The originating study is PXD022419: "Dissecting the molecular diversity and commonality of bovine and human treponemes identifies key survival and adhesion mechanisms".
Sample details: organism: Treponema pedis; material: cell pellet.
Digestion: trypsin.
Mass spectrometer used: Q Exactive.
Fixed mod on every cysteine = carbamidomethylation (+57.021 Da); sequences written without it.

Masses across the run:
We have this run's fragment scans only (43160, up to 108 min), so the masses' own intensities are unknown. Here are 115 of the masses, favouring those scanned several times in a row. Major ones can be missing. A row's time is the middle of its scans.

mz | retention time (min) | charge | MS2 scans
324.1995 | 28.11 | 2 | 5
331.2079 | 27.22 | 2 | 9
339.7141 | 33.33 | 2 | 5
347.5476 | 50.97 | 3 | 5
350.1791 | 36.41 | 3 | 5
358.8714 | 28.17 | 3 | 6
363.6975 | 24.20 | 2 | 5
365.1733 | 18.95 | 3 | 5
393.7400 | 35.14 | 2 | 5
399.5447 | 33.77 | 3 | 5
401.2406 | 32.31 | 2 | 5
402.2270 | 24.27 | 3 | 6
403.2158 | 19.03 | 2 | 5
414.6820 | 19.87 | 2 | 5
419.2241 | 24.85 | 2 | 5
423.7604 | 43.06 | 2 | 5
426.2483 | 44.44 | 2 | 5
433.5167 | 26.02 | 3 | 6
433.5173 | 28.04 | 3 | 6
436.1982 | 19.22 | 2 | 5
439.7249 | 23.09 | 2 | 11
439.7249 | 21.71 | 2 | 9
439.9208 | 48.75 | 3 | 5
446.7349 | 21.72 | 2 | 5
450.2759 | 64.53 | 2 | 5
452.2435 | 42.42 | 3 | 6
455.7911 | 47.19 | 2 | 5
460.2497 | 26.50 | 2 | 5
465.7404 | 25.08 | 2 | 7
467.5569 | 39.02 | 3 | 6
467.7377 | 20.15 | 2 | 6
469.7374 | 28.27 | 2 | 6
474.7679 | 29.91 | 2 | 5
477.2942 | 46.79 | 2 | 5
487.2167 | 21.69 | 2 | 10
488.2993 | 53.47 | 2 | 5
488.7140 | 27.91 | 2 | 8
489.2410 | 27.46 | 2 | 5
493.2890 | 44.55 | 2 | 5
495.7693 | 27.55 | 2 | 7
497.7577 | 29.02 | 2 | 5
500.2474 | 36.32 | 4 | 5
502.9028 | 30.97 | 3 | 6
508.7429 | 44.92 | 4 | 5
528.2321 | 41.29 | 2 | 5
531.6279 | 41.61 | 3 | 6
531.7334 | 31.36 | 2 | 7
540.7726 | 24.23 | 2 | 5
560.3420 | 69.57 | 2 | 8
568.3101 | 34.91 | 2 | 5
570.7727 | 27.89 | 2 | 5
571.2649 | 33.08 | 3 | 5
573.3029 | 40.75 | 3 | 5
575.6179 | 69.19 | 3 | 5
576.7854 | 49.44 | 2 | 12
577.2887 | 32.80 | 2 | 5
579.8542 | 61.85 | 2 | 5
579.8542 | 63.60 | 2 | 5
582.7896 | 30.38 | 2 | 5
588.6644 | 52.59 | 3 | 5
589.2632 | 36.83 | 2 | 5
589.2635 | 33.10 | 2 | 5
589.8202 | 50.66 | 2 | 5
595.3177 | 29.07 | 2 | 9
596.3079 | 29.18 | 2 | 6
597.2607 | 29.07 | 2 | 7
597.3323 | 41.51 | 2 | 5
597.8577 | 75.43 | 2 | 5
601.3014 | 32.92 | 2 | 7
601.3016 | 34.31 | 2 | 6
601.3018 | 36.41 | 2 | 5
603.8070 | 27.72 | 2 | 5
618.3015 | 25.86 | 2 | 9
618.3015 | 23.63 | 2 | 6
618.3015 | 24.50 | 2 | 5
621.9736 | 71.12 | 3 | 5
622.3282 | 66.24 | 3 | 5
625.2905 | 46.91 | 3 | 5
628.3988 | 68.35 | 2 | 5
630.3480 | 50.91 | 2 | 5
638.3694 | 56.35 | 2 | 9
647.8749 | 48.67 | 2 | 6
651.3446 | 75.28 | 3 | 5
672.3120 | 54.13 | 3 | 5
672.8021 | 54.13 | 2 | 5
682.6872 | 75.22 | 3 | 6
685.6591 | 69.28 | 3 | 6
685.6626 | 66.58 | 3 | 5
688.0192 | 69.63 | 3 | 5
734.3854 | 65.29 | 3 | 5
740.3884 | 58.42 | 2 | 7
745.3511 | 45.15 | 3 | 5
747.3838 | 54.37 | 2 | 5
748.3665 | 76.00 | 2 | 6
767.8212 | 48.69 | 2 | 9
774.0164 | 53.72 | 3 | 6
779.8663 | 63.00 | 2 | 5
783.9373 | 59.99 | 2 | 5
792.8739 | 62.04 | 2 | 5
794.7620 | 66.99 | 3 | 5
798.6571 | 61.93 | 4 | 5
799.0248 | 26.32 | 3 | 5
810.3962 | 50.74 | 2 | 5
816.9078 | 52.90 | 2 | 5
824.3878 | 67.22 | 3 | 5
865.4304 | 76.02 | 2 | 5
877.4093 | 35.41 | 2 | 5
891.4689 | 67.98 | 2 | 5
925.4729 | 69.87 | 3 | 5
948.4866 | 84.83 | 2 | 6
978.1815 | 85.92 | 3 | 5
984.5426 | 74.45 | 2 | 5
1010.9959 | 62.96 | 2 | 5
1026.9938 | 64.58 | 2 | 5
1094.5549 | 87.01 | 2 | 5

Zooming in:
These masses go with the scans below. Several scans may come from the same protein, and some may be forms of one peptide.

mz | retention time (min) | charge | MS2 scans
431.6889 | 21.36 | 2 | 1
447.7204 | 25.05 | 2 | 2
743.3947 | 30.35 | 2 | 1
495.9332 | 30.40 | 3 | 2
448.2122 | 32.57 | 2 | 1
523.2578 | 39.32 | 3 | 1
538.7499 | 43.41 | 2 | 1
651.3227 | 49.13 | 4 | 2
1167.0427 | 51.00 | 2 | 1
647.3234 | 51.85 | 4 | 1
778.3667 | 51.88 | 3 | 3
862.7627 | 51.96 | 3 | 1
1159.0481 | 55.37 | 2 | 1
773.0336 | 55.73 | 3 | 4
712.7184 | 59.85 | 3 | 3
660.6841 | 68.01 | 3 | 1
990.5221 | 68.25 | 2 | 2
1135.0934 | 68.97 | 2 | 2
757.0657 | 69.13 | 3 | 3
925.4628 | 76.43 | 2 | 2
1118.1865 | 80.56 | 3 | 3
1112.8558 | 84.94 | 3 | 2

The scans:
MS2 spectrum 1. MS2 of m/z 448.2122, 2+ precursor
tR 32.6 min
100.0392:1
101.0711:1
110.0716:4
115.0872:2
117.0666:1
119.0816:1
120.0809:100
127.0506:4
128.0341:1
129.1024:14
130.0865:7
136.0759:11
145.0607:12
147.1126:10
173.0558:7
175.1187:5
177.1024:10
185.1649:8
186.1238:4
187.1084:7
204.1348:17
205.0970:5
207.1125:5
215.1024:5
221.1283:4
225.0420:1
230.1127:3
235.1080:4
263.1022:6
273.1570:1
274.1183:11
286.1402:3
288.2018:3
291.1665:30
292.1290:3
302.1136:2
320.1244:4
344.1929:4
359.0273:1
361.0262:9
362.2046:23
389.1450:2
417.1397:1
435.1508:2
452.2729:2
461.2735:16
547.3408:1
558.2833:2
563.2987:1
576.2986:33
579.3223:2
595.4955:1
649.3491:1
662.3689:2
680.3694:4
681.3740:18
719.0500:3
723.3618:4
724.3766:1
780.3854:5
Matched peaks: 147.11 y(1) +K | 204.13 y(2) +G | 291.17 y(3) +S | 362.20 y(4) +A | 461.27 y(5) +V | 576.30 y(6) +D | 723.36 y(7) +F | 780.39 y(8) +G | 173.06 b(2) +N(deam)G | 320.12 b(3) +F | 435.15 b(4) +D | 129.10 y(1)-H2O | 130.09 y(1)-NH3 | 186.12 y(2)-H2O | 187.11 y(2)-NH3 | 273.16 y(3)-H2O | 344.19 y(4)-H2O | 558.28 y(6)-H2O | 302.11 b(3)-H2O | 417.14 b(4)-H2O | 145.06 a(2) | 292.13 a(3) | 177.10 int(GF-CO) | 205.10 int(GF) | 215.10 int(DV) | 235.11 int(FD-CO) | 263.10 int(FD) | 286.14 int(DVA) | 120.08 imm. F
Match: N(deam)GFDVASGK
P(correct): 0.99
From: Oligopeptide ABC transporter substrate-bindingprotein (TPE_2092, S6A4N0, Treponema pedis)

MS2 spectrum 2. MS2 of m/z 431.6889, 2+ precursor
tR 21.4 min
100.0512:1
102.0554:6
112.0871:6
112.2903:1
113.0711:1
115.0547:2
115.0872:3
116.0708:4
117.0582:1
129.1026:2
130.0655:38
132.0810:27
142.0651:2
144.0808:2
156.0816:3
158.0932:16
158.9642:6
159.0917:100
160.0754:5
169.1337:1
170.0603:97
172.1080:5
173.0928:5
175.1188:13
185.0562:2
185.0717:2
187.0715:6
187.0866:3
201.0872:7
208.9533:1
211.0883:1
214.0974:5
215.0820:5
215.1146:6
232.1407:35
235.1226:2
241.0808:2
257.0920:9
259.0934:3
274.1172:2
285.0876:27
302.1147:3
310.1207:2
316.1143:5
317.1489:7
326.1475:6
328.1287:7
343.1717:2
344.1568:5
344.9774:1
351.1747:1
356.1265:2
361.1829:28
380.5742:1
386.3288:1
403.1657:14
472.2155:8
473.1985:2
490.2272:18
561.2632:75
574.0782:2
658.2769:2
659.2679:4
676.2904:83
Matched peaks: 175.12 y(1) +R | 232.14 y(2) +G | 361.18 y(3) +E | 490.23 y(4) +E | 561.26 y(5) +A | 676.29 y(6) +D | 302.11 b(2) +WD | 158.09 y(1)-NH3 | 215.11 y(2)-NH3 | 343.17 y(3)-H2O | 344.16 y(3)-NH3 | 472.22 y(4)-H2O | 473.20 y(4)-NH3 | 658.28 y(6)-H2O | 659.27 y(6)-NH3 | 274.12 a(2) | 173.09 int(AE-CO) | 187.07 int(DA) | 201.09 int(AE) | 241.08 int(EE-H2O) | 259.09 int(EE) | 316.11 int(DAE) | 102.06 imm. E | 112.09 imm. R-NH3 | 159.09 imm. W
Match: WDAEEGR
P(correct): 0.99
From: Oligopeptide ABC transporter substrate-bindingprotein (TPE_2092, S6A4N0, Treponema pedis)

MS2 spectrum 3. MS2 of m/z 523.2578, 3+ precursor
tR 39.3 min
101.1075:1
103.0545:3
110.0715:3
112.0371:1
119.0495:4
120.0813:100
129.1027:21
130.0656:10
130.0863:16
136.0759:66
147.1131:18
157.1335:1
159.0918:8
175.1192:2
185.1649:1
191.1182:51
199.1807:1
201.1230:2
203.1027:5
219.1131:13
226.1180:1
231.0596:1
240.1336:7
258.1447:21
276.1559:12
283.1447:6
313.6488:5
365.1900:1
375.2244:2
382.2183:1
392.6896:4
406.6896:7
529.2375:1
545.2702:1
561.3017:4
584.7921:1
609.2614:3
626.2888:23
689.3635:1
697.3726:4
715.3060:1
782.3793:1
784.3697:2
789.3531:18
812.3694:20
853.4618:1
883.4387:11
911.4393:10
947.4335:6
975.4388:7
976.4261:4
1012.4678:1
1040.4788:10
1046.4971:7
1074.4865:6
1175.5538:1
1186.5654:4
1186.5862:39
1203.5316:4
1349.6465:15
Matched peaks: 147.11 y(1) +K | 276.16 y(2) +E | 375.22 y(3) +V | 561.30 y(4) +W | 545.27 y(8)^2+ | 1186.59 y(9) +P | 1349.65 y(10) +Y | 219.11 b(2) +AF | 129.10 y(1)-H2O | 130.09 y(1)-NH3 | 258.14 y(2)-H2O | 584.79 y(9)-H2O^2+ | 191.12 a(2) | 226.12 int(PQ) | 382.22 int(PQR) | 529.24 int(QRED) | 626.29 int(PQRED) | 812.37 int(PQREDW) | 101.11 imm. K | 120.08 imm. F | 136.08 imm. Y | 159.09 imm. W
Match: AFYPQREDWVEK
P(correct): 0.99
From: Oligopeptide ABC transporter substrate-bindingprotein (TPE_2092, S6A4N0, Treponema pedis)

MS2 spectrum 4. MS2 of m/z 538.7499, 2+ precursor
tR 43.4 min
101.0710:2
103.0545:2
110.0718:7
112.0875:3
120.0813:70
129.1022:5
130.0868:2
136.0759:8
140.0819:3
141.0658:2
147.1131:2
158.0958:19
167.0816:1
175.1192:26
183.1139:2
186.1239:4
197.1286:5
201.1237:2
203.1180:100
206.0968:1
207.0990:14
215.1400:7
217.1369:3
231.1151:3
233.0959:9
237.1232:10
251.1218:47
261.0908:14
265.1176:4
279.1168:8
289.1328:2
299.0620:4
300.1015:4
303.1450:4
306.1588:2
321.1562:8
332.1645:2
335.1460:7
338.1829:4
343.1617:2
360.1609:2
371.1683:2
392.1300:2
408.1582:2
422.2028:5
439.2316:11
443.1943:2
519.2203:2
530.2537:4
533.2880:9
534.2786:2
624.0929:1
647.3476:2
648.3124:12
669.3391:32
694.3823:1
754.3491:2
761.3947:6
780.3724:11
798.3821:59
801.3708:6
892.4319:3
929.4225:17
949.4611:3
Matched peaks: 175.12 y(1) +R | 338.18 y(2) +Y | 439.23 y(3) +T | 669.34 y(5) +MV | 798.38 y(6) +E | 929.42 y(7) +M | 279.12 b(2) +FM | 408.16 b(3) +E | 321.16 y(2)-NH3 | 422.20 y(3)-NH3 | 780.37 y(6)-H2O | 251.12 a(2) | 183.11 int(VT-H2O) | 201.12 int(VT) | 231.12 int(MV) | 233.10 int(ME-CO) | 237.12 int(TY-CO) | 261.09 int(ME) | 265.12 int(TY) | 332.16 int(MVT) | 360.16 int(EMV) | 392.13 int(MEM) | 112.09 imm. R-NH3 | 120.08 imm. F | 136.08 imm. Y
Match: FMEMVTYR
P(correct): 0.99
From: Oligopeptide ABC transporter substrate-bindingprotein (TPE_2092, S6A4N0, Treponema pedis)

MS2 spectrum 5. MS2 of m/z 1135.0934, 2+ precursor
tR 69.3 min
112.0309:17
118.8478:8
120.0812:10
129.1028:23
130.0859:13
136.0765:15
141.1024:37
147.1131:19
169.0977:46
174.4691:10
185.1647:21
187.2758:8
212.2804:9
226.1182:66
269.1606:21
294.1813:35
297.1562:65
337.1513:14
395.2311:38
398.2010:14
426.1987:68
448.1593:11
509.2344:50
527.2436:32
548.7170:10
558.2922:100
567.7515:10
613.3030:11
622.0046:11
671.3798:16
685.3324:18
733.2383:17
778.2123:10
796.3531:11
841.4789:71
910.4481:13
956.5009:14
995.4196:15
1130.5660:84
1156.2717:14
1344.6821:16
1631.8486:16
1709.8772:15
Matched peaks: 147.11 y(1) +K | 294.18 y(2) +F | 395.23 y(3) +T | 558.29 y(4) +Y | 671.38 y(5) +I | 841.48 y(7) +GL | 956.50 y(8) +D | 1130.57 y(10) +SS | 1344.68 y(12) +TI | 1631.85 y(14) +TW | 129.10 y(1)-H2O | 130.09 y(1)-NH3 | 185.16 a(2) | 141.10 int(PA-CO) | 169.10 int(PA) | 226.12 int(PAG) | 297.16 int(PAGA) | 426.20 int(PAGAE) | 527.24 int(PAGAET) | 120.08 imm. F | 136.08 imm. Y
Match: LVPAGAETWTISSDGLIYTFK
P(correct): 0.99
From: Oligopeptide ABC transporter substrate-bindingprotein (TPE_2092, S6A4N0, Treponema pedis)

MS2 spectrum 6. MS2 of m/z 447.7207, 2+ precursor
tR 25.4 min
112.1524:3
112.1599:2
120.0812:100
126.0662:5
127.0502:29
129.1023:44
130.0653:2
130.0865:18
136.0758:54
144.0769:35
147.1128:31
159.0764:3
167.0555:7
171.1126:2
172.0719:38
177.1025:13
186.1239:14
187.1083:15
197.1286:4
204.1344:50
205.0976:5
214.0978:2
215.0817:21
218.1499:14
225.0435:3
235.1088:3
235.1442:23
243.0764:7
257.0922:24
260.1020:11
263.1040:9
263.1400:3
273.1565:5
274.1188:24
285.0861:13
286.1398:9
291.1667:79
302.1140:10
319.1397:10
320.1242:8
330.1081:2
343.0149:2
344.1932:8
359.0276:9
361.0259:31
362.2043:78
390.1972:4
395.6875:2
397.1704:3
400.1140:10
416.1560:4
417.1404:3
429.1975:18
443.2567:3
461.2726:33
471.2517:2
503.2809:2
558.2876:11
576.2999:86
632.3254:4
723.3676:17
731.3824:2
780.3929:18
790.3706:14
Against scan 1, the neutral mass is about 0.98 Da lighter. Recurring here: that scan's y(1), y(2), y(3), y(4), y(5), y(6), y(7) and y(8). Moved by the same mass: that scan's b(2) to 172.07, b(3) to 319.14.
Matched peaks: 147.11 y(1) +K | 204.13 y(2) +G | 291.17 y(3) +S | 362.20 y(4) +A | 461.27 y(5) +V | 576.30 y(6) +D | 723.37 y(7) +F | 780.39 y(8) +G | 172.07 b(2) +NG | 319.14 b(3) +F | 129.10 y(1)-H2O | 130.09 y(1)-NH3 | 186.12 y(2)-H2O | 187.11 y(2)-NH3 | 273.16 y(3)-H2O | 344.19 y(4)-H2O | 558.29 y(6)-H2O | 302.11 b(3)-NH3 | 416.16 b(4)-H2O | 417.14 b(4)-NH3 | 144.08 a(2) | 159.08 int(AS) | 171.11 int(VA) | 177.10 int(GF-CO) | 205.10 int(GF) | 235.11 int(FD-CO) | 263.10 int(FD) | 286.14 int(DVA) | 320.12 int(GFD) | 120.08 imm. F
Match: NGFDVASGK
P(correct): 0.99
From: Oligopeptide ABC transporter substrate-bindingprotein (TPE_2092, S6A4N0, Treponema pedis)

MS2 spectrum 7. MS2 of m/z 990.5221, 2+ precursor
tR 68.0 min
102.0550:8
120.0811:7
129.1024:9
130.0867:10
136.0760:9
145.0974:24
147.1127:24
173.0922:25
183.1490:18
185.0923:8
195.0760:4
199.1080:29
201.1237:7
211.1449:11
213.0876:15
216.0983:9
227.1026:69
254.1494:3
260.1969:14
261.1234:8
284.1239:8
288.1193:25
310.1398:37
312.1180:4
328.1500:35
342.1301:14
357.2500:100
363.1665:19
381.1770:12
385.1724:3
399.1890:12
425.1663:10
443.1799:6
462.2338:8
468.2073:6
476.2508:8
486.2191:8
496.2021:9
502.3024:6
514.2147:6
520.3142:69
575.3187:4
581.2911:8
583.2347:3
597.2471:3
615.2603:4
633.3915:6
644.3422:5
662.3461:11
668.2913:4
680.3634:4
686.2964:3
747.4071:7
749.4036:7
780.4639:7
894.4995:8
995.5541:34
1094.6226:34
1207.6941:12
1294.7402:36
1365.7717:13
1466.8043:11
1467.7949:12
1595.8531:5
Matched peaks: 147.11 y(1) +K | 260.20 y(2) +L | 357.25 y(3) +P | 520.31 y(4) +Y | 633.39 y(5) +I | 780.46 y(6) +F | 894.50 y(7) +N | 995.55 y(8) +T | 1094.62 y(9) +V | 1207.69 y(10) +L | 1294.74 y(11) +S | 1365.77 y(12) +A | 1466.80 y(13) +T | 1595.85 y(14) +E | 173.09 b(2) +TA | 288.12 b(3) +D | 385.17 b(4) +P | 514.21 b(5) +E | 615.26 b(6) +T | 686.30 b(7) +A | 129.10 y(1)-H2O | 130.09 y(1)-NH3 | 502.30 y(4)-H2O | 496.20 b(5)-H2O | 597.25 b(6)-H2O | 668.29 b(7)-H2O | 145.10 a(2) | 486.22 a(5) | 183.15 int(PL-CO) | 185.09 int(DP-CO) | 199.11 int(PE-CO) | 201.12 int(SL) | 211.14 int(PL) | 213.09 int(DP) | 216.10 int(TN) | 227.10 int(PE) | 261.12 int(YP) | 284.12 int(ADP) | 310.14 int(PET-H2O) | 328.15 int(PET) | 342.13 int(DPE) | 363.17 int(TNF) | 399.19 int(PETA) | 443.18 int(DPET) | 462.23 int(VTNF) | 476.25 int(TNFI) | 102.06 imm. E | 120.08 imm. F | 136.08 imm. Y
Match: TADPETASLVTNFIYPLK
P(correct): 0.99
From: Oligopeptide ABC transporter substrate-bindingprotein (TPE_2092, S6A4N0, Treponema pedis)

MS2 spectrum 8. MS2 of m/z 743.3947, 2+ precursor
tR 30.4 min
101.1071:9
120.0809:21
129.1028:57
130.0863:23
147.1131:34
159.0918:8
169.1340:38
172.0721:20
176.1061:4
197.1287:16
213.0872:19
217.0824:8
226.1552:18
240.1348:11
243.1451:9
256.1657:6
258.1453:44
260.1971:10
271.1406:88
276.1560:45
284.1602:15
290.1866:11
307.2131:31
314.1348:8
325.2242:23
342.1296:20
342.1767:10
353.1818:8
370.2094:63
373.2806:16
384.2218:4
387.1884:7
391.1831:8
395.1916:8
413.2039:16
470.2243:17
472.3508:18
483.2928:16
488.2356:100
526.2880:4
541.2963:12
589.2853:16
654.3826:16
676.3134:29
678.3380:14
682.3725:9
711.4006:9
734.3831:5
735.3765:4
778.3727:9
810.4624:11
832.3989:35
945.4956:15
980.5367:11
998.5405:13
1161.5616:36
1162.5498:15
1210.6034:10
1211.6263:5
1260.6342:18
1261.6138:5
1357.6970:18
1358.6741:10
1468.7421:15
Matched peaks: 147.11 y(1) +K | 276.16 y(2) +E | 391.18 y(3) +D | 488.24 y(4) +P | 589.29 y(5) +T | 676.31 y(6) +S | 832.40 y(8) +GV | 945.50 y(9) +L | 1161.56 y(11) +SE | 1260.63 y(12) +V | 1357.70 y(13) +P | 226.16 b(2) +KP | 325.22 b(3) +V | 541.30 b(5) +SE | 654.38 b(6) +L | 711.40 b(7) +G | 810.46 b(8) +V | 998.54 b(10) +ST | 129.10 y(1)-H2O | 130.09 y(1)-NH3 | 258.15 y(2)-H2O | 470.22 y(4)-H2O | 307.21 b(3)-H2O | 980.54 b(10)-H2O | 101.11 a(1) | 734.38 precursor-H2O^2+ | 169.13 int(PV-CO) | 197.13 int(PV) | 213.09 int(PD) | 217.08 int(SE) | 284.16 int(PVS) | 314.13 int(TPD) | 342.13 int(PDE) | 387.19 int(SELG) | 413.20 int(PVSE) | 526.29 int(PVSEL)
Match: KPVSELGVSTPDEK
P(correct): 0.99
From: Oligopeptide ABC transporter substrate-bindingprotein (TPE_2092, S6A4N0, Treponema pedis)

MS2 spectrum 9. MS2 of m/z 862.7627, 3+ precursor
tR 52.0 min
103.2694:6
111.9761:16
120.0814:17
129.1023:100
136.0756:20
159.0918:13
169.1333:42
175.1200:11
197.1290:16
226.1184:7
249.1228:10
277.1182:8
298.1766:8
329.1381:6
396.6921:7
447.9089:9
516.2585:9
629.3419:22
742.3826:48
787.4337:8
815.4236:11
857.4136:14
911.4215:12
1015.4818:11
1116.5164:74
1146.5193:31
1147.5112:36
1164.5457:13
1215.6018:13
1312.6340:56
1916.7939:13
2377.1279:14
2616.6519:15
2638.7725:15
Matched peaks: 175.12 y(1) +R | 742.38 y(6) | 857.41 y(7) +D | 1015.48 y(9) +SA | 1116.52 y(10) +T | 1215.60 y(11) +V | 1312.63 y(12) +P | 516.26 b(4) | 629.34 b(5) +I | 815.42 b(6) +W | 1146.52 b(9) +TDD | 911.42 y(8)-NH3 | 169.13 int(PV-CO) | 197.13 int(PV) | 298.18 int(PVT) | 136.08 imm. Y | 159.09 imm. W
Match: LRDMIWTDDKPVTSADYAYGIR
P(correct): 0.99
From: Oligopeptide ABC transporter substrate-bindingprotein (TPE_2092, S6A4N0, Treponema pedis)

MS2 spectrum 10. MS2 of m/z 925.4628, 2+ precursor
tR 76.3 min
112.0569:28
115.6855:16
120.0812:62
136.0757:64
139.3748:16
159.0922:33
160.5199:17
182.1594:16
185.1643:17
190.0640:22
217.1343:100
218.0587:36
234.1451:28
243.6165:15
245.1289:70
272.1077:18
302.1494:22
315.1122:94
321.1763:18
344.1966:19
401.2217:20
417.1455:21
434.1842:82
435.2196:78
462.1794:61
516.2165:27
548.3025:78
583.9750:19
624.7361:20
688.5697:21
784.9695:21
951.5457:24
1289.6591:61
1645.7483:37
Matched peaks: 234.15 y(2) +SK | 321.18 y(3) +S | 435.22 y(4) +N | 548.30 y(5) +I | 1289.66 y(11) | 218.06 b(2) +CG | 315.11 b(3) +P | 462.18 b(4) +F | 190.06 a(2) | 434.18 a(4) | 217.13 int(PF-CO) | 245.13 int(PF) | 302.15 int(GPF) | 344.20 int(PFV) | 120.08 imm. F | 159.09 imm. W
Match: CGPFVLLDDWVINSSK
P(correct): 0.99
From: Oligopeptide ABC transporter substrate-bindingprotein (TPE_2092, S6A4N0, Treponema pedis)

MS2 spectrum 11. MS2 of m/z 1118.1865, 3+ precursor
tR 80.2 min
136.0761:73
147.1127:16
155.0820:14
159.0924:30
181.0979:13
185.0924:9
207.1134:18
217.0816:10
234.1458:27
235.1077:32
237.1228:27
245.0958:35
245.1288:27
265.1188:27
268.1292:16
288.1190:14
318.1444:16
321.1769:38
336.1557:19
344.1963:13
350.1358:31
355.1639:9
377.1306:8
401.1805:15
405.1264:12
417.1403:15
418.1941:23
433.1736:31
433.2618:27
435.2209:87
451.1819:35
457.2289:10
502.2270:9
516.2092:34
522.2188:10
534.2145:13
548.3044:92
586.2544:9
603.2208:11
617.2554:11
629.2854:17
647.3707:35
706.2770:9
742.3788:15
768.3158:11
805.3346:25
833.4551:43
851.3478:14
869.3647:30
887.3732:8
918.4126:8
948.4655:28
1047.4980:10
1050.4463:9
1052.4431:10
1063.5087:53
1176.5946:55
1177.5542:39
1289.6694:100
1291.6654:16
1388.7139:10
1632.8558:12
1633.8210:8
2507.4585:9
Against scan 10, the neutral mass is about 1502.63 Da heavier. The peaks in common include scan 10's y(2), y(3), y(4), y(5) and y(11).
Matched peaks: 147.11 y(1) +K | 234.15 y(2) +S | 321.18 y(3) +S | 435.22 y(4) +N | 548.30 y(5) +I | 647.37 y(6) +V | 833.46 y(7) +W | 948.47 y(8) +D | 1063.51 y(9) +D | 1176.59 y(10) +L | 1289.67 y(11) +L | 1632.86 y(14) +PFV | 1047.50 y(18)^2+ | 235.11 b(2) +YA | 350.14 b(3) +D | 451.18 b(4) +T | 887.37 b(8) | 418.19 y(4)-NH3 | 433.17 b(4)-H2O | 768.32 b(7)-H2O | 869.36 b(8)-H2O | 207.11 a(2) | 155.08 int(GP) | 185.09 int(PS) | 217.08 int(DT) | 237.12 int(TY-CO) | 245.10 int(PM(ox)) | 245.13 int(PF) | 265.12 int(TY) | 288.12 int(ADT) | 318.14 int(TYA-H2O) | 336.16 int(TYA) | 344.20 int(PFV) | 401.18 int(DWV) | 405.13 int(PM(ox)C) | 417.14 int(DDW) | 457.23 int(LLDD) | 516.21 int(DDWV) | 617.26 int(PSTSPM(ox)) | 136.08 imm. Y | 159.09 imm. W
Match: YADTYATTPSTSPM(ox)CGPFVLLDDWVINSSK
P(correct): 0.99
From: Oligopeptide ABC transporter substrate-bindingprotein (TPE_2092, S6A4N0, Treponema pedis)

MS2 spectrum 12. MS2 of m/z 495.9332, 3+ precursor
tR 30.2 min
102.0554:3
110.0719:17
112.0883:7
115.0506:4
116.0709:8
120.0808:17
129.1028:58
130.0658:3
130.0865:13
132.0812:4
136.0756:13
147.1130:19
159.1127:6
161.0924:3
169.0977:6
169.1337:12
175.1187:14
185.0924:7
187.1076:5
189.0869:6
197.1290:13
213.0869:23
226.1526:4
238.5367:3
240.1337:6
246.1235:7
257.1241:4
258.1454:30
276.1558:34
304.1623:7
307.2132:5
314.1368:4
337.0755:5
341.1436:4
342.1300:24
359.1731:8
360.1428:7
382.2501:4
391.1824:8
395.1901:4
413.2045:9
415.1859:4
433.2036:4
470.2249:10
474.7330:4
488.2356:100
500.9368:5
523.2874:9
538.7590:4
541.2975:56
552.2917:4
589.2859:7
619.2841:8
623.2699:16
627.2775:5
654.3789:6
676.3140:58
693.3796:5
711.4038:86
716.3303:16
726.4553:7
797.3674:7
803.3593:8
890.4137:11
The same neutral mass as scan 8, in a different charge state and at about the same time. Shared peaks include that scan's b(6), b(7), y(1), y(2), y(3), y(4), y(5) and y(6).
Matched peaks: 147.11 y(1) +K | 276.16 y(2) +E | 391.18 y(3) +D | 488.24 y(4) +P | 589.29 y(5) +T | 676.31 y(6) +S | 226.15 b(2) +KP | 541.30 b(5) +VSE | 654.38 b(6) +L | 711.40 b(7) +G | 129.10 y(1)-H2O | 130.09 y(1)-NH3 | 258.15 y(2)-H2O | 130.07 y(2)-NH3^2+ | 470.22 y(4)-H2O | 307.21 b(3)-H2O | 523.29 b(5)-H2O | 159.11 int(VS-CO) | 161.09 int(ST-CO) | 169.10 int(VS-H2O) | 169.13 int(PV-CO) | 185.09 int(PD-CO) | 187.11 int(VS) | 189.09 int(ST) | 197.13 int(PV) | 213.09 int(PD) | 314.14 int(TPD) | 342.13 int(PDE) | 413.20 int(PVSE) | 102.06 imm. E
Match: KPVSELGVSTPDEK
P(correct): 0.99
From: Oligopeptide ABC transporter substrate-bindingprotein (TPE_2092, S6A4N0, Treponema pedis)

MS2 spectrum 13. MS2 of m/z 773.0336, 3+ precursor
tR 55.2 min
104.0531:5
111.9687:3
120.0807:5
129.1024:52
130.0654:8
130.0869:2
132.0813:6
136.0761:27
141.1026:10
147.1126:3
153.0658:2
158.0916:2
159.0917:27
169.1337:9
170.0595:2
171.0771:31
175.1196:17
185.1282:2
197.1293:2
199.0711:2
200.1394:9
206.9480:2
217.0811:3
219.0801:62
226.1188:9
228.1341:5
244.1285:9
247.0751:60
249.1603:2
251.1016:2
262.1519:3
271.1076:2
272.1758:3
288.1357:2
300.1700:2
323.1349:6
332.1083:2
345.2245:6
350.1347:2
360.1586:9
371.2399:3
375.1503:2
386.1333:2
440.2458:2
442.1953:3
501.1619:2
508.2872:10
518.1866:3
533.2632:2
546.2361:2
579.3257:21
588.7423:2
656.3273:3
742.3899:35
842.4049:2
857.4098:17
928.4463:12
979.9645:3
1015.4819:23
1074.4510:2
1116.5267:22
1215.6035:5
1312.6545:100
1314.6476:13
Against scan 9, this peptide measures about 269.19 Da lighter. The peaks in common include that scan's y(1), y(6), y(7), y(9), y(10), y(11) and y(12). Moved by the same mass: scan 9's b(4) to 247.08 (b(2) here), b(5) to 360.16 (b(3) here), b(6) to 546.24 (b(4) here).
Matched peaks: 175.12 y(1) +R | 345.22 y(3) +GI | 508.29 y(4) +Y | 579.33 y(5) +A | 742.39 y(6) +Y | 857.41 y(7) +D | 928.45 y(8) +A | 1015.48 y(9) +S | 1116.53 y(10) +T | 1215.60 y(11) +V | 1312.65 y(12) +P | 247.08 b(2) +DM | 360.16 b(3) +I | 546.24 b(4) +W | 158.09 y(1)-NH3 | 219.08 a(2) | 169.13 int(PV-CO) | 197.13 int(PV) | 199.07 int(TD-H2O) | 217.08 int(TD) | 244.13 int(DK) | 272.18 int(IW-CO) | 288.14 int(WT) | 300.17 int(IW) | 332.11 int(TDD) | 350.13 int(ADY) | 375.15 int(TSAD) | 518.19 int(WTDD) | 104.05 imm. M | 136.08 imm. Y | 159.09 imm. W
Match: DMIWTDDKPVTSADYAYGIR
P(correct): 0.99
From: Oligopeptide ABC transporter substrate-bindingprotein (TPE_2092, S6A4N0, Treponema pedis)

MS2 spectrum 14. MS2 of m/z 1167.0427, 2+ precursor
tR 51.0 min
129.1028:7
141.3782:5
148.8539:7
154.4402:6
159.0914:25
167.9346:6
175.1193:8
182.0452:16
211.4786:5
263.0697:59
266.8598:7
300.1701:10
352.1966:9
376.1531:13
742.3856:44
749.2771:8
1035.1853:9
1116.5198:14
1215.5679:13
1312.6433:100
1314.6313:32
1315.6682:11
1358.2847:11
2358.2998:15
Relative to scan 13, this peptide measures about 15.99 Da heavier. The peaks in common include scan 13's y(1), y(6), y(10) and y(12). Shifted by that mass: that scan's b(2) to 263.07, b(3) to 376.15.
Matched peaks: 175.12 y(1) +R | 742.39 y(6) | 1116.52 y(10) | 1312.64 y(12) +PV | 263.07 b(2) +DM(ox) | 376.15 b(3) +I | 300.17 int(IW) | 159.09 imm. W
Match: DM(ox)IWTDDKPVTSADYAYGIR
P(correct): 0.90
From: Oligopeptide ABC transporter substrate-bindingprotein (TPE_2092, S6A4N0, Treponema pedis)

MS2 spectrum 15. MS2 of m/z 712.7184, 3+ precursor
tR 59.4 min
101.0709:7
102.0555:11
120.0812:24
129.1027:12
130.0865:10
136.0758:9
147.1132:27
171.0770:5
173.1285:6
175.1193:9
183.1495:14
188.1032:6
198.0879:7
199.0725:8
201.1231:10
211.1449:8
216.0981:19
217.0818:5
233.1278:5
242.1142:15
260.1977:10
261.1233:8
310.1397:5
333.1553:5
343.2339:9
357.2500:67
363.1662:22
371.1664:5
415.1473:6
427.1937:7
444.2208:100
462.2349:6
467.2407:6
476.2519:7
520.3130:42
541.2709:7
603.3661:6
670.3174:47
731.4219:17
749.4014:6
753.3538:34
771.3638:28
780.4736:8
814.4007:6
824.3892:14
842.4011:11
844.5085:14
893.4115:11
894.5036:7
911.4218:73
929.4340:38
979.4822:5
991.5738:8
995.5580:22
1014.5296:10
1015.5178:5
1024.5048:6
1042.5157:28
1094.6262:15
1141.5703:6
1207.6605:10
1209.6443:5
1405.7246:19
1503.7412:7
Against scan 7, this peptide measures about 156.10 Da heavier. Shared peaks include that scan's y(1), y(2), y(3), y(4), y(6), y(7), y(8) and y(9). Moved by the same mass: that scan's b(3) to 444.22 (b(4) here), b(4) to 541.27 (b(5) here), b(5) to 670.32 (b(6) here), b(6) to 771.36 (b(7) here), b(7) to 842.40 (b(8) here).
Matched peaks: 147.11 y(1) +K | 260.20 y(2) +L | 357.25 y(3) +P | 520.31 y(4) +Y | 780.47 y(6) +FI | 894.50 y(7) +N | 995.56 y(8) +T | 1094.63 y(9) +V | 444.22 b(4) | 541.27 b(5) +P | 670.32 b(6) +E | 771.36 b(7) +T | 842.40 b(8) +A | 929.43 b(9) +S | 1042.52 b(10) +L | 1503.74 b(14) | 129.10 y(1)-H2O | 130.09 y(1)-NH3 | 427.19 b(4)-NH3 | 753.35 b(7)-H2O | 824.39 b(8)-H2O | 911.42 b(9)-H2O | 1024.50 b(10)-H2O | 814.40 a(8) | 173.13 int(SL-CO) | 183.15 int(PL-CO) | 188.10 int(TN-CO) | 198.09 int(TN-H2O) | 201.12 int(SL) | 211.14 int(PL) | 216.10 int(TN) | 233.13 int(YP-CO) | 261.12 int(YP) | 363.17 int(TNF) | 462.23 int(VTNF) | 476.25 int(TNFI) | 102.06 imm. E | 120.08 imm. F | 136.08 imm. Y
Match: RTADPETASLVTNFIYPLK
P(correct): 0.99
From: Oligopeptide ABC transporter substrate-bindingprotein (TPE_2092, S6A4N0, Treponema pedis)

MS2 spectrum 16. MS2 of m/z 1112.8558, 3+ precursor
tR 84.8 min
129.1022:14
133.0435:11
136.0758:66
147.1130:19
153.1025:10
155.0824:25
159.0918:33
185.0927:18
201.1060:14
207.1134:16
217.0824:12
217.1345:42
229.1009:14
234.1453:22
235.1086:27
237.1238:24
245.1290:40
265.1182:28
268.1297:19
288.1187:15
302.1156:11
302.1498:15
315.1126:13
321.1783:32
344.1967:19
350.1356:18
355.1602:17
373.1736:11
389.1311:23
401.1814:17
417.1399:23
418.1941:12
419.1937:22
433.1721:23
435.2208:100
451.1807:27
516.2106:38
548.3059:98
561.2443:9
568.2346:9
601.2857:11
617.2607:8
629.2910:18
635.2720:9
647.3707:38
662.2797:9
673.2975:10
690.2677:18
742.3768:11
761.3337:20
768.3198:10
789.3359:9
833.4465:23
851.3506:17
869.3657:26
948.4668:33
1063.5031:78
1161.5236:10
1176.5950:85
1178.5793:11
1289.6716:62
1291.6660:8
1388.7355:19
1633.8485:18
Compared with scan 11, this peptide measures about 15.99 Da lighter. The peaks in common include that scan's y(4), y(5), y(6), y(7), y(8), y(9), y(10) and y(11).
Matched peaks: 147.11 y(1) +K | 234.15 y(2) +S | 321.18 y(3) +S | 435.22 y(4) +N | 548.31 y(5) +I | 647.37 y(6) +V | 833.45 y(7) +W | 948.47 y(8) +D | 1063.50 y(9) +D | 1176.60 y(10) +L | 1289.67 y(11) +L | 1388.74 y(12) +V | 235.11 b(2) +YA | 350.14 b(3) +D | 451.18 b(4) +T | 129.10 y(1)-H2O | 418.19 y(4)-NH3 | 433.17 b(4)-H2O | 768.32 b(7)-H2O | 869.37 b(8)-H2O | 207.11 a(2) | 155.08 int(GP) | 185.09 int(PS) | 201.11 int(PM-CO) | 217.08 int(DT) | 217.13 int(PF-CO) | 229.10 int(PM) | 237.12 int(TY-CO) | 245.13 int(PF) | 265.12 int(TY) | 288.12 int(ADT) | 302.12 int(DW) | 302.15 int(GPF) | 315.11 int(CGP) | 344.20 int(PFV) | 373.17 int(PSTS) | 389.13 int(PMC) | 401.18 int(DWV) | 417.14 int(DDW) | 516.21 int(DDWV) | 133.04 imm. C(cam) | 136.08 imm. Y | 159.09 imm. W
Match: YADTYATTPSTSPMCGPFVLLDDWVINSSK
P(correct): 0.99
From: Oligopeptide ABC transporter substrate-bindingprotein (TPE_2092, S6A4N0, Treponema pedis)

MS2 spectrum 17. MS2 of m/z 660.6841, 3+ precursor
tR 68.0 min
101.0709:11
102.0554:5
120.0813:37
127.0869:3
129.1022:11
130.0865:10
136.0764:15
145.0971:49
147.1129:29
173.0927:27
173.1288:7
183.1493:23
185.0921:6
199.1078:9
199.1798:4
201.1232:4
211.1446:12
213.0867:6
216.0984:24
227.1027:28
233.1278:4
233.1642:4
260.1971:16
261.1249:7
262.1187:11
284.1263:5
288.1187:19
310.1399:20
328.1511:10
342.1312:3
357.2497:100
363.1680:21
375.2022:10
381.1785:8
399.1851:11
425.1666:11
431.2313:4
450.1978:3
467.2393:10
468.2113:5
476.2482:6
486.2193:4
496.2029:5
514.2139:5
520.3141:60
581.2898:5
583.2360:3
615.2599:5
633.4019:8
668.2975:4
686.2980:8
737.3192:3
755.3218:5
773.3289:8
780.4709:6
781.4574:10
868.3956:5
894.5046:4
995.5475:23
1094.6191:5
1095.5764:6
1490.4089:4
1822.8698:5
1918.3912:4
The same neutral mass as scan 7, in a different charge state and at about the same time. Recurring here: scan 7's y(2), y(3), y(4), y(5), y(6), y(7), y(8) and y(9).
Matched peaks: 147.11 y(1) +K | 260.20 y(2) +L | 357.25 y(3) +P | 520.31 y(4) +Y | 633.40 y(5) +I | 780.47 y(6) +F | 894.50 y(7) +N | 995.55 y(8) +T | 1094.62 y(9) +V | 173.09 b(2) +TA | 288.12 b(3) +D | 514.21 b(5) +PE | 615.26 b(6) +T | 686.30 b(7) +A | 773.33 b(8) +S | 129.10 y(1)-H2O | 130.09 y(1)-NH3 | 496.20 b(5)-H2O | 668.30 b(7)-H2O | 755.32 b(8)-H2O | 868.40 b(9)-H2O | 145.10 a(2) | 486.22 a(5) | 173.13 int(SL-CO) | 183.15 int(PL-CO) | 185.09 int(DP-CO) | 199.11 int(PE-CO) | 201.12 int(SL) | 211.14 int(PL) | 213.09 int(DP) | 216.10 int(TN) | 227.10 int(PE) | 233.13 int(YP-CO) | 261.12 int(YP) | 262.12 int(NF) | 284.13 int(ADP) | 310.14 int(PET-H2O) | 328.15 int(PET) | 342.13 int(DPE) | 363.17 int(TNF) | 375.20 int(NFI) | 399.19 int(PETA) | 476.25 int(TNFI) | 102.06 imm. E | 120.08 imm. F | 136.08 imm. Y
Match: TADPETASLVTNFIYPLK
P(correct): 0.99
From: Oligopeptide ABC transporter substrate-bindingprotein (TPE_2092, S6A4N0, Treponema pedis)

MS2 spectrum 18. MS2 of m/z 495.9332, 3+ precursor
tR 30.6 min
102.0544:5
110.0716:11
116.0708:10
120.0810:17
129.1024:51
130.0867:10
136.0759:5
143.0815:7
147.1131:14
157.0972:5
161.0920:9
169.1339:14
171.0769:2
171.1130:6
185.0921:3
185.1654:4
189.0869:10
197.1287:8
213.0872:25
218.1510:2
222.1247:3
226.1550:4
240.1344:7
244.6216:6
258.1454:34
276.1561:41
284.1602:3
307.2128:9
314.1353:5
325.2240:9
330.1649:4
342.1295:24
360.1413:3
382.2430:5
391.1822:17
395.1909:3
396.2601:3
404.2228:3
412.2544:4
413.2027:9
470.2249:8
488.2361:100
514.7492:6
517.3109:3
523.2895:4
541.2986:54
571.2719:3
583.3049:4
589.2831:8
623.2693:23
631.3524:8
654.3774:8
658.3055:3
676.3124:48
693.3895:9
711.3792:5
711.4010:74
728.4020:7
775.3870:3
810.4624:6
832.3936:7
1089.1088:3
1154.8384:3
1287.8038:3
Same precursor as scan 12 and at about the same time. The peaks in common include scan 12's b(6), b(7), y(1), y(2), y(3), y(4), y(5) and y(6).
Matched peaks: 147.11 y(1) +K | 276.16 y(2) +E | 391.18 y(3) +D | 488.24 y(4) +P | 244.62 y(4)^2+ | 589.28 y(5) +T | 676.31 y(6) +S | 775.39 y(7) +V | 832.39 y(8) +G | 226.16 b(2) +KP | 325.22 b(3) +V | 412.25 b(4) +S | 541.30 b(5) +E | 654.38 b(6) +L | 711.40 b(7) +G | 810.46 b(8) +V | 129.10 y(1)-H2O | 130.09 y(1)-NH3 | 258.15 y(2)-H2O | 470.22 y(4)-H2O | 571.27 y(5)-H2O | 658.31 y(6)-H2O | 307.21 b(3)-H2O | 523.29 b(5)-H2O | 693.39 b(7)-H2O | 157.10 int(GV) | 161.09 int(ST-CO) | 169.13 int(PV-CO) | 171.08 int(ST-H2O) | 171.11 int(LG) | 185.09 int(PD-CO) | 189.09 int(ST) | 197.13 int(PV) | 213.09 int(PD) | 284.16 int(PVS) | 314.14 int(TPD) | 330.16 int(SEL) | 342.13 int(PDE) | 413.20 int(PVSE) | 583.30 int(PVSELG) | 102.05 imm. E
Match: KPVSELGVSTPDEK
P(correct): 0.99
From: Oligopeptide ABC transporter substrate-bindingprotein (TPE_2092, S6A4N0, Treponema pedis)

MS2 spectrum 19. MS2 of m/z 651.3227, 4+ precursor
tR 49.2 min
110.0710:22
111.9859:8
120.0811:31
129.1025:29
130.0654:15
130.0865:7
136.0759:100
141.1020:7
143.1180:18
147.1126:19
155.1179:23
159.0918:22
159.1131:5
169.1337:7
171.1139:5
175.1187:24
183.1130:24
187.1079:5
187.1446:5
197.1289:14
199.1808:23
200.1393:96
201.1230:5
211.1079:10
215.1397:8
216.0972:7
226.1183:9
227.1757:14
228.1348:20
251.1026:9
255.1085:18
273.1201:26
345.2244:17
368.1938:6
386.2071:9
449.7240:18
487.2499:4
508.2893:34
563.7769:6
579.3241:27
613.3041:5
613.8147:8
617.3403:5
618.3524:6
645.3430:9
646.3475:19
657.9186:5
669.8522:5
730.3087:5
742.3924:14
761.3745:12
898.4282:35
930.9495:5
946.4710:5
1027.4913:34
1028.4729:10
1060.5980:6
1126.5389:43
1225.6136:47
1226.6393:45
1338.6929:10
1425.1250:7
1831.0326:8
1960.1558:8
Against scan 9, this peptide measures about 16.00 Da heavier. Recurring here: scan 9's y(1) and y(6). Moved by the same mass: scan 9's b(5) to 645.34.
Matched peaks: 175.12 y(1) +R | 345.22 y(3) +GI | 508.29 y(4) +Y | 579.32 y(5) +A | 742.39 y(6) +Y | 645.34 b(5) | 930.95 b(16)^2+ | 1027.49 y(18)-NH3^2+ | 368.19 b(3)-NH3 | 136.08 imm. Y | 159.09 imm. W
Match: LRDM(ox)IWTDDKPVTSADYAYGIR
P(correct): 0.90
From: Oligopeptide ABC transporter substrate-bindingprotein (TPE_2092, S6A4N0, Treponema pedis)

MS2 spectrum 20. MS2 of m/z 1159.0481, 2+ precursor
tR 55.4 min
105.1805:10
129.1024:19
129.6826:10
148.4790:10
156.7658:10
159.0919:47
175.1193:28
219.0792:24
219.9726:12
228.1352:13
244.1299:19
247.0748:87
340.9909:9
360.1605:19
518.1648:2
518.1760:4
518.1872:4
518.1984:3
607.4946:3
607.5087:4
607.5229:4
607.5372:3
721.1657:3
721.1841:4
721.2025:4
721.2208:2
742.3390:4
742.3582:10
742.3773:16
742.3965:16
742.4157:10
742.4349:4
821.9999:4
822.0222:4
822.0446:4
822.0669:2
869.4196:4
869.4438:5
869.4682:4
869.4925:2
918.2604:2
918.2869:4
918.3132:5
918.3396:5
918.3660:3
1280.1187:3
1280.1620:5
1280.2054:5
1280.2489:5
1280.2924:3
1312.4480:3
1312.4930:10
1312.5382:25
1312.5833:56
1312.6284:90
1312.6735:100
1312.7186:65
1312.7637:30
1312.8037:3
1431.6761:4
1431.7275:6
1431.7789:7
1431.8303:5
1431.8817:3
Same neutral mass as scan 13, in a different charge state and at about the same time. Recurring here: scan 13's b(2), b(3), y(1), y(6) and y(12).
Matched peaks: 175.12 y(1) +R | 742.40 y(6) | 1312.67 y(12) | 247.07 b(2) +DM | 360.16 b(3) +I | 219.08 a(2) | 518.19 int(WTDD) | 159.09 imm. W
Match: DMIWTDDKPVTSADYAYGIR
P(correct): 0.85
From: Oligopeptide ABC transporter substrate-bindingprotein (TPE_2092, S6A4N0, Treponema pedis)

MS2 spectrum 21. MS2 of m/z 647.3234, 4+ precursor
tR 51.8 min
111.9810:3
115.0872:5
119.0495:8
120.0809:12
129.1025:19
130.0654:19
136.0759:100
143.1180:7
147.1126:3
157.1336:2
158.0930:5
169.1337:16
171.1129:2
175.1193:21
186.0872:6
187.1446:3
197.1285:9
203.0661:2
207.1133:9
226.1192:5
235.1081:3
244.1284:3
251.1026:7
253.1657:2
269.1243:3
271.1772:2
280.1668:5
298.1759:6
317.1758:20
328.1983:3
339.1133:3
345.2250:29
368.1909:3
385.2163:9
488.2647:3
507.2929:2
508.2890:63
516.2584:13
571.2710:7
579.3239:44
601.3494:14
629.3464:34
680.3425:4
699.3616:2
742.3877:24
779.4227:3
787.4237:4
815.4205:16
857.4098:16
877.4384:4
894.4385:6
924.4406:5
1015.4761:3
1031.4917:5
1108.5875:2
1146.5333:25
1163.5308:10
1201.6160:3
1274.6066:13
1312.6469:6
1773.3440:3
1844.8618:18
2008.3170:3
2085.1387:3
Same neutral mass as scan 9, in a different charge state and at about the same time. The peaks in common include that scan's b(5), b(6), b(9), y(1), y(6), y(7), y(9) and y(12).
Matched peaks: 175.12 y(1) +R | 345.23 y(3) +GI | 508.29 y(4) +Y | 579.32 y(5) +A | 742.39 y(6) +Y | 857.41 y(7) +D | 1015.48 y(9) +SA | 1312.65 y(12) +PVT | 385.22 b(3) +LRD | 516.26 b(4) +M | 629.35 b(5) +I | 815.42 b(6) +W | 1031.49 b(8) +TD | 1146.53 b(9) +D | 1274.61 b(10) +K | 1844.86 b(16) | 158.09 y(1)-NH3 | 271.18 y(2)-NH3 | 328.20 y(3)-NH3 | 877.44 y(16)-H2O^2+ | 253.17 b(2)-NH3 | 368.19 b(3)-NH3 | 488.26 a(4) | 601.35 a(5) | 787.42 a(6) | 143.12 int(GI-CO) | 169.13 int(PV-CO) | 171.11 int(GI) | 197.13 int(PV) | 207.11 int(YA-CO) | 235.11 int(YA) | 244.13 int(DK) | 280.17 int(PVT-H2O) | 298.18 int(PVT) | 571.27 int(PVTSAD) | 136.08 imm. Y
Match: LRDMIWTDDKPVTSADYAYGIR
P(correct): 0.99
From: Oligopeptide ABC transporter substrate-bindingprotein (TPE_2092, S6A4N0, Treponema pedis)

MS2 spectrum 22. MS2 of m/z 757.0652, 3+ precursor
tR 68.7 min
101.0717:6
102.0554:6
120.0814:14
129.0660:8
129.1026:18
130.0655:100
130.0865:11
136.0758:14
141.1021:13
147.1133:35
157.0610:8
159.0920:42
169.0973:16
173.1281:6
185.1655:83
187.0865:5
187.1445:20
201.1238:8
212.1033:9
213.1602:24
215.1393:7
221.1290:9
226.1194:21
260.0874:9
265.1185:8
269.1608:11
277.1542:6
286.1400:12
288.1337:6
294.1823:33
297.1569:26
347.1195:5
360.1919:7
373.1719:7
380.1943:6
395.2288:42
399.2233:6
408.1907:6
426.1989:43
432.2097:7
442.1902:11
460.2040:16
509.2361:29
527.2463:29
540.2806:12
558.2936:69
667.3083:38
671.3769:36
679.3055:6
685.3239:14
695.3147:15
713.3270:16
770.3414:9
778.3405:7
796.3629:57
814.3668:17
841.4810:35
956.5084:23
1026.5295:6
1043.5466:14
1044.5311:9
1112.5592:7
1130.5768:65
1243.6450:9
The same neutral mass as scan 5, at another charge. Recurring here: that scan's y(1), y(2), y(3), y(4), y(5), y(7), y(8) and y(10).
Matched peaks: 147.11 y(1) +K | 294.18 y(2) +F | 395.23 y(3) +T | 558.29 y(4) +Y | 671.38 y(5) +I | 841.48 y(7) +GL | 956.51 y(8) +D | 1043.55 y(9) +S | 1130.58 y(10) +S | 213.16 b(2) +LV | 1026.53 b(10) | 129.10 y(1)-H2O | 130.09 y(1)-NH3 | 277.15 y(2)-NH3 | 540.28 y(4)-H2O | 1112.56 y(10)-H2O | 185.17 a(2) | 101.07 int(AG-CO) | 129.07 int(AG) | 141.10 int(PA-CO) | 169.10 int(PA) | 173.13 int(IS-CO) | 187.14 int(TI-CO) | 201.12 int(IS) | 215.14 int(TI) | 226.12 int(PAG) | 260.09 int(SDG) | 265.12 int(YT) | 286.14 int(DGL) | 288.13 int(TW) | 297.16 int(PAGA) | 347.12 int(SSDG) | 373.17 int(SDGL) | 399.22 int(DGLI) | 426.20 int(PAGAE) | 527.25 int(PAGAET) | 102.06 imm. E | 120.08 imm. F | 136.08 imm. Y | 159.09 imm. W
Match: LVPAGAETWTISSDGLIYTFK
P(correct): 0.99
From: Oligopeptide ABC transporter substrate-bindingprotein (TPE_2092, S6A4N0, Treponema pedis)

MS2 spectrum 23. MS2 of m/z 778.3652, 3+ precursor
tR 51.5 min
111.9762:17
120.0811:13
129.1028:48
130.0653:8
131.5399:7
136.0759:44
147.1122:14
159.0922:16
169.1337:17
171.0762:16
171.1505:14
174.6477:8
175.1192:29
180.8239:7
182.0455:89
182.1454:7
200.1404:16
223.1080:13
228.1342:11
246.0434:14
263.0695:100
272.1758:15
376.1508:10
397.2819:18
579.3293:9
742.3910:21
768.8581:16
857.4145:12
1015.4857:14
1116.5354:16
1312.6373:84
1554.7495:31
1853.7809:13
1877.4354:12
The same neutral mass as scan 14, in a different charge state. Shared peaks include scan 14's b(2), b(3), y(1), y(6), y(10) and y(12).
Matched peaks: 175.12 y(1) +R | 579.33 y(5) | 742.39 y(6) +Y | 857.41 y(7) +D | 1015.49 y(9) +SA | 1116.54 y(10) +T | 1312.64 y(12) +PV | 263.07 b(2) +DM(ox) | 376.15 b(3) +I | 136.08 imm. Y | 159.09 imm. W
Match: DM(ox)IWTDDKPVTSADYAYGIR
P(correct): 0.90
From: Oligopeptide ABC transporter substrate-bindingprotein (TPE_2092, S6A4N0, Treponema pedis)

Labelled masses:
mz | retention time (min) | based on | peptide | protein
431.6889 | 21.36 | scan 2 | WDAEEGR | Oligopeptide ABC transporter substrate-bindingprotein (S6A4N0)
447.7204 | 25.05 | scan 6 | NGFDVASGK | Oligopeptide ABC transporter substrate-bindingprotein (S6A4N0)
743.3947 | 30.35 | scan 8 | KPVSELGVSTPDEK | Oligopeptide ABC transporter substrate-bindingprotein (S6A4N0)
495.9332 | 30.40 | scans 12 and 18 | KPVSELGVSTPDEK | Oligopeptide ABC transporter substrate-bindingprotein (S6A4N0)
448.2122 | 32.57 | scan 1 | N(deam)GFDVASGK | Oligopeptide ABC transporter substrate-bindingprotein (S6A4N0)
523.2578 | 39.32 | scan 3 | AFYPQREDWVEK | Oligopeptide ABC transporter substrate-bindingprotein (S6A4N0)
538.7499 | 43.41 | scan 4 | FMEMVTYR | Oligopeptide ABC transporter substrate-bindingprotein (S6A4N0)
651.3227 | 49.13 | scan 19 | LRDM(ox)IWTDDKPVTSADYAYGIR | Oligopeptide ABC transporter substrate-bindingprotein (S6A4N0)
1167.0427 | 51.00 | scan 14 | DM(ox)IWTDDKPVTSADYAYGIR | Oligopeptide ABC transporter substrate-bindingprotein (S6A4N0)
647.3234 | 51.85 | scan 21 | LRDMIWTDDKPVTSADYAYGIR | Oligopeptide ABC transporter substrate-bindingprotein (S6A4N0)
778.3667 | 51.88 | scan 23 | DM(ox)IWTDDKPVTSADYAYGIR | Oligopeptide ABC transporter substrate-bindingprotein (S6A4N0)
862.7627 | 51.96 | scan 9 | LRDMIWTDDKPVTSADYAYGIR | Oligopeptide ABC transporter substrate-bindingprotein (S6A4N0)
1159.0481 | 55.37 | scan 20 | DMIWTDDKPVTSADYAYGIR | Oligopeptide ABC transporter substrate-bindingprotein (S6A4N0)
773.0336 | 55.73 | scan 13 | DMIWTDDKPVTSADYAYGIR | Oligopeptide ABC transporter substrate-bindingprotein (S6A4N0)
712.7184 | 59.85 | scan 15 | RTADPETASLVTNFIYPLK | Oligopeptide ABC transporter substrate-bindingprotein (S6A4N0)
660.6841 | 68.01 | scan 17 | TADPETASLVTNFIYPLK | Oligopeptide ABC transporter substrate-bindingprotein (S6A4N0)
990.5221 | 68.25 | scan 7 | TADPETASLVTNFIYPLK | Oligopeptide ABC transporter substrate-bindingprotein (S6A4N0)
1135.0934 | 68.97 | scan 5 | LVPAGAETWTISSDGLIYTFK | Oligopeptide ABC transporter substrate-bindingprotein (S6A4N0)
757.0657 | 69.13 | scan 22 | LVPAGAETWTISSDGLIYTFK | Oligopeptide ABC transporter substrate-bindingprotein (S6A4N0)
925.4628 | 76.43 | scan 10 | CGPFVLLDDWVINSSK | Oligopeptide ABC transporter substrate-bindingprotein (S6A4N0)
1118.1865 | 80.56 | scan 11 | YADTYATTPSTSPM(ox)CGPFVLLDDWVINSSK | Oligopeptide ABC transporter substrate-bindingprotein (S6A4N0)
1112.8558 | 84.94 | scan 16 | YADTYATTPSTSPMCGPFVLLDDWVINSSK | Oligopeptide ABC transporter substrate-bindingprotein (S6A4N0)

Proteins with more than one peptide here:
- Scans 1, 2, 3, 4, 5, 6, 7, 8, 9, 10, 11, 12, 13, 14, 15, 16, 17, 18, 19, 20, 21, 22 and 23: 12 peptides of Oligopeptide ABC transporter substrate-bindingprotein (TPE_2092, S6A4N0, Treponema pedis). These scans cover residues 69-160 and 173-222 of its 546 residues.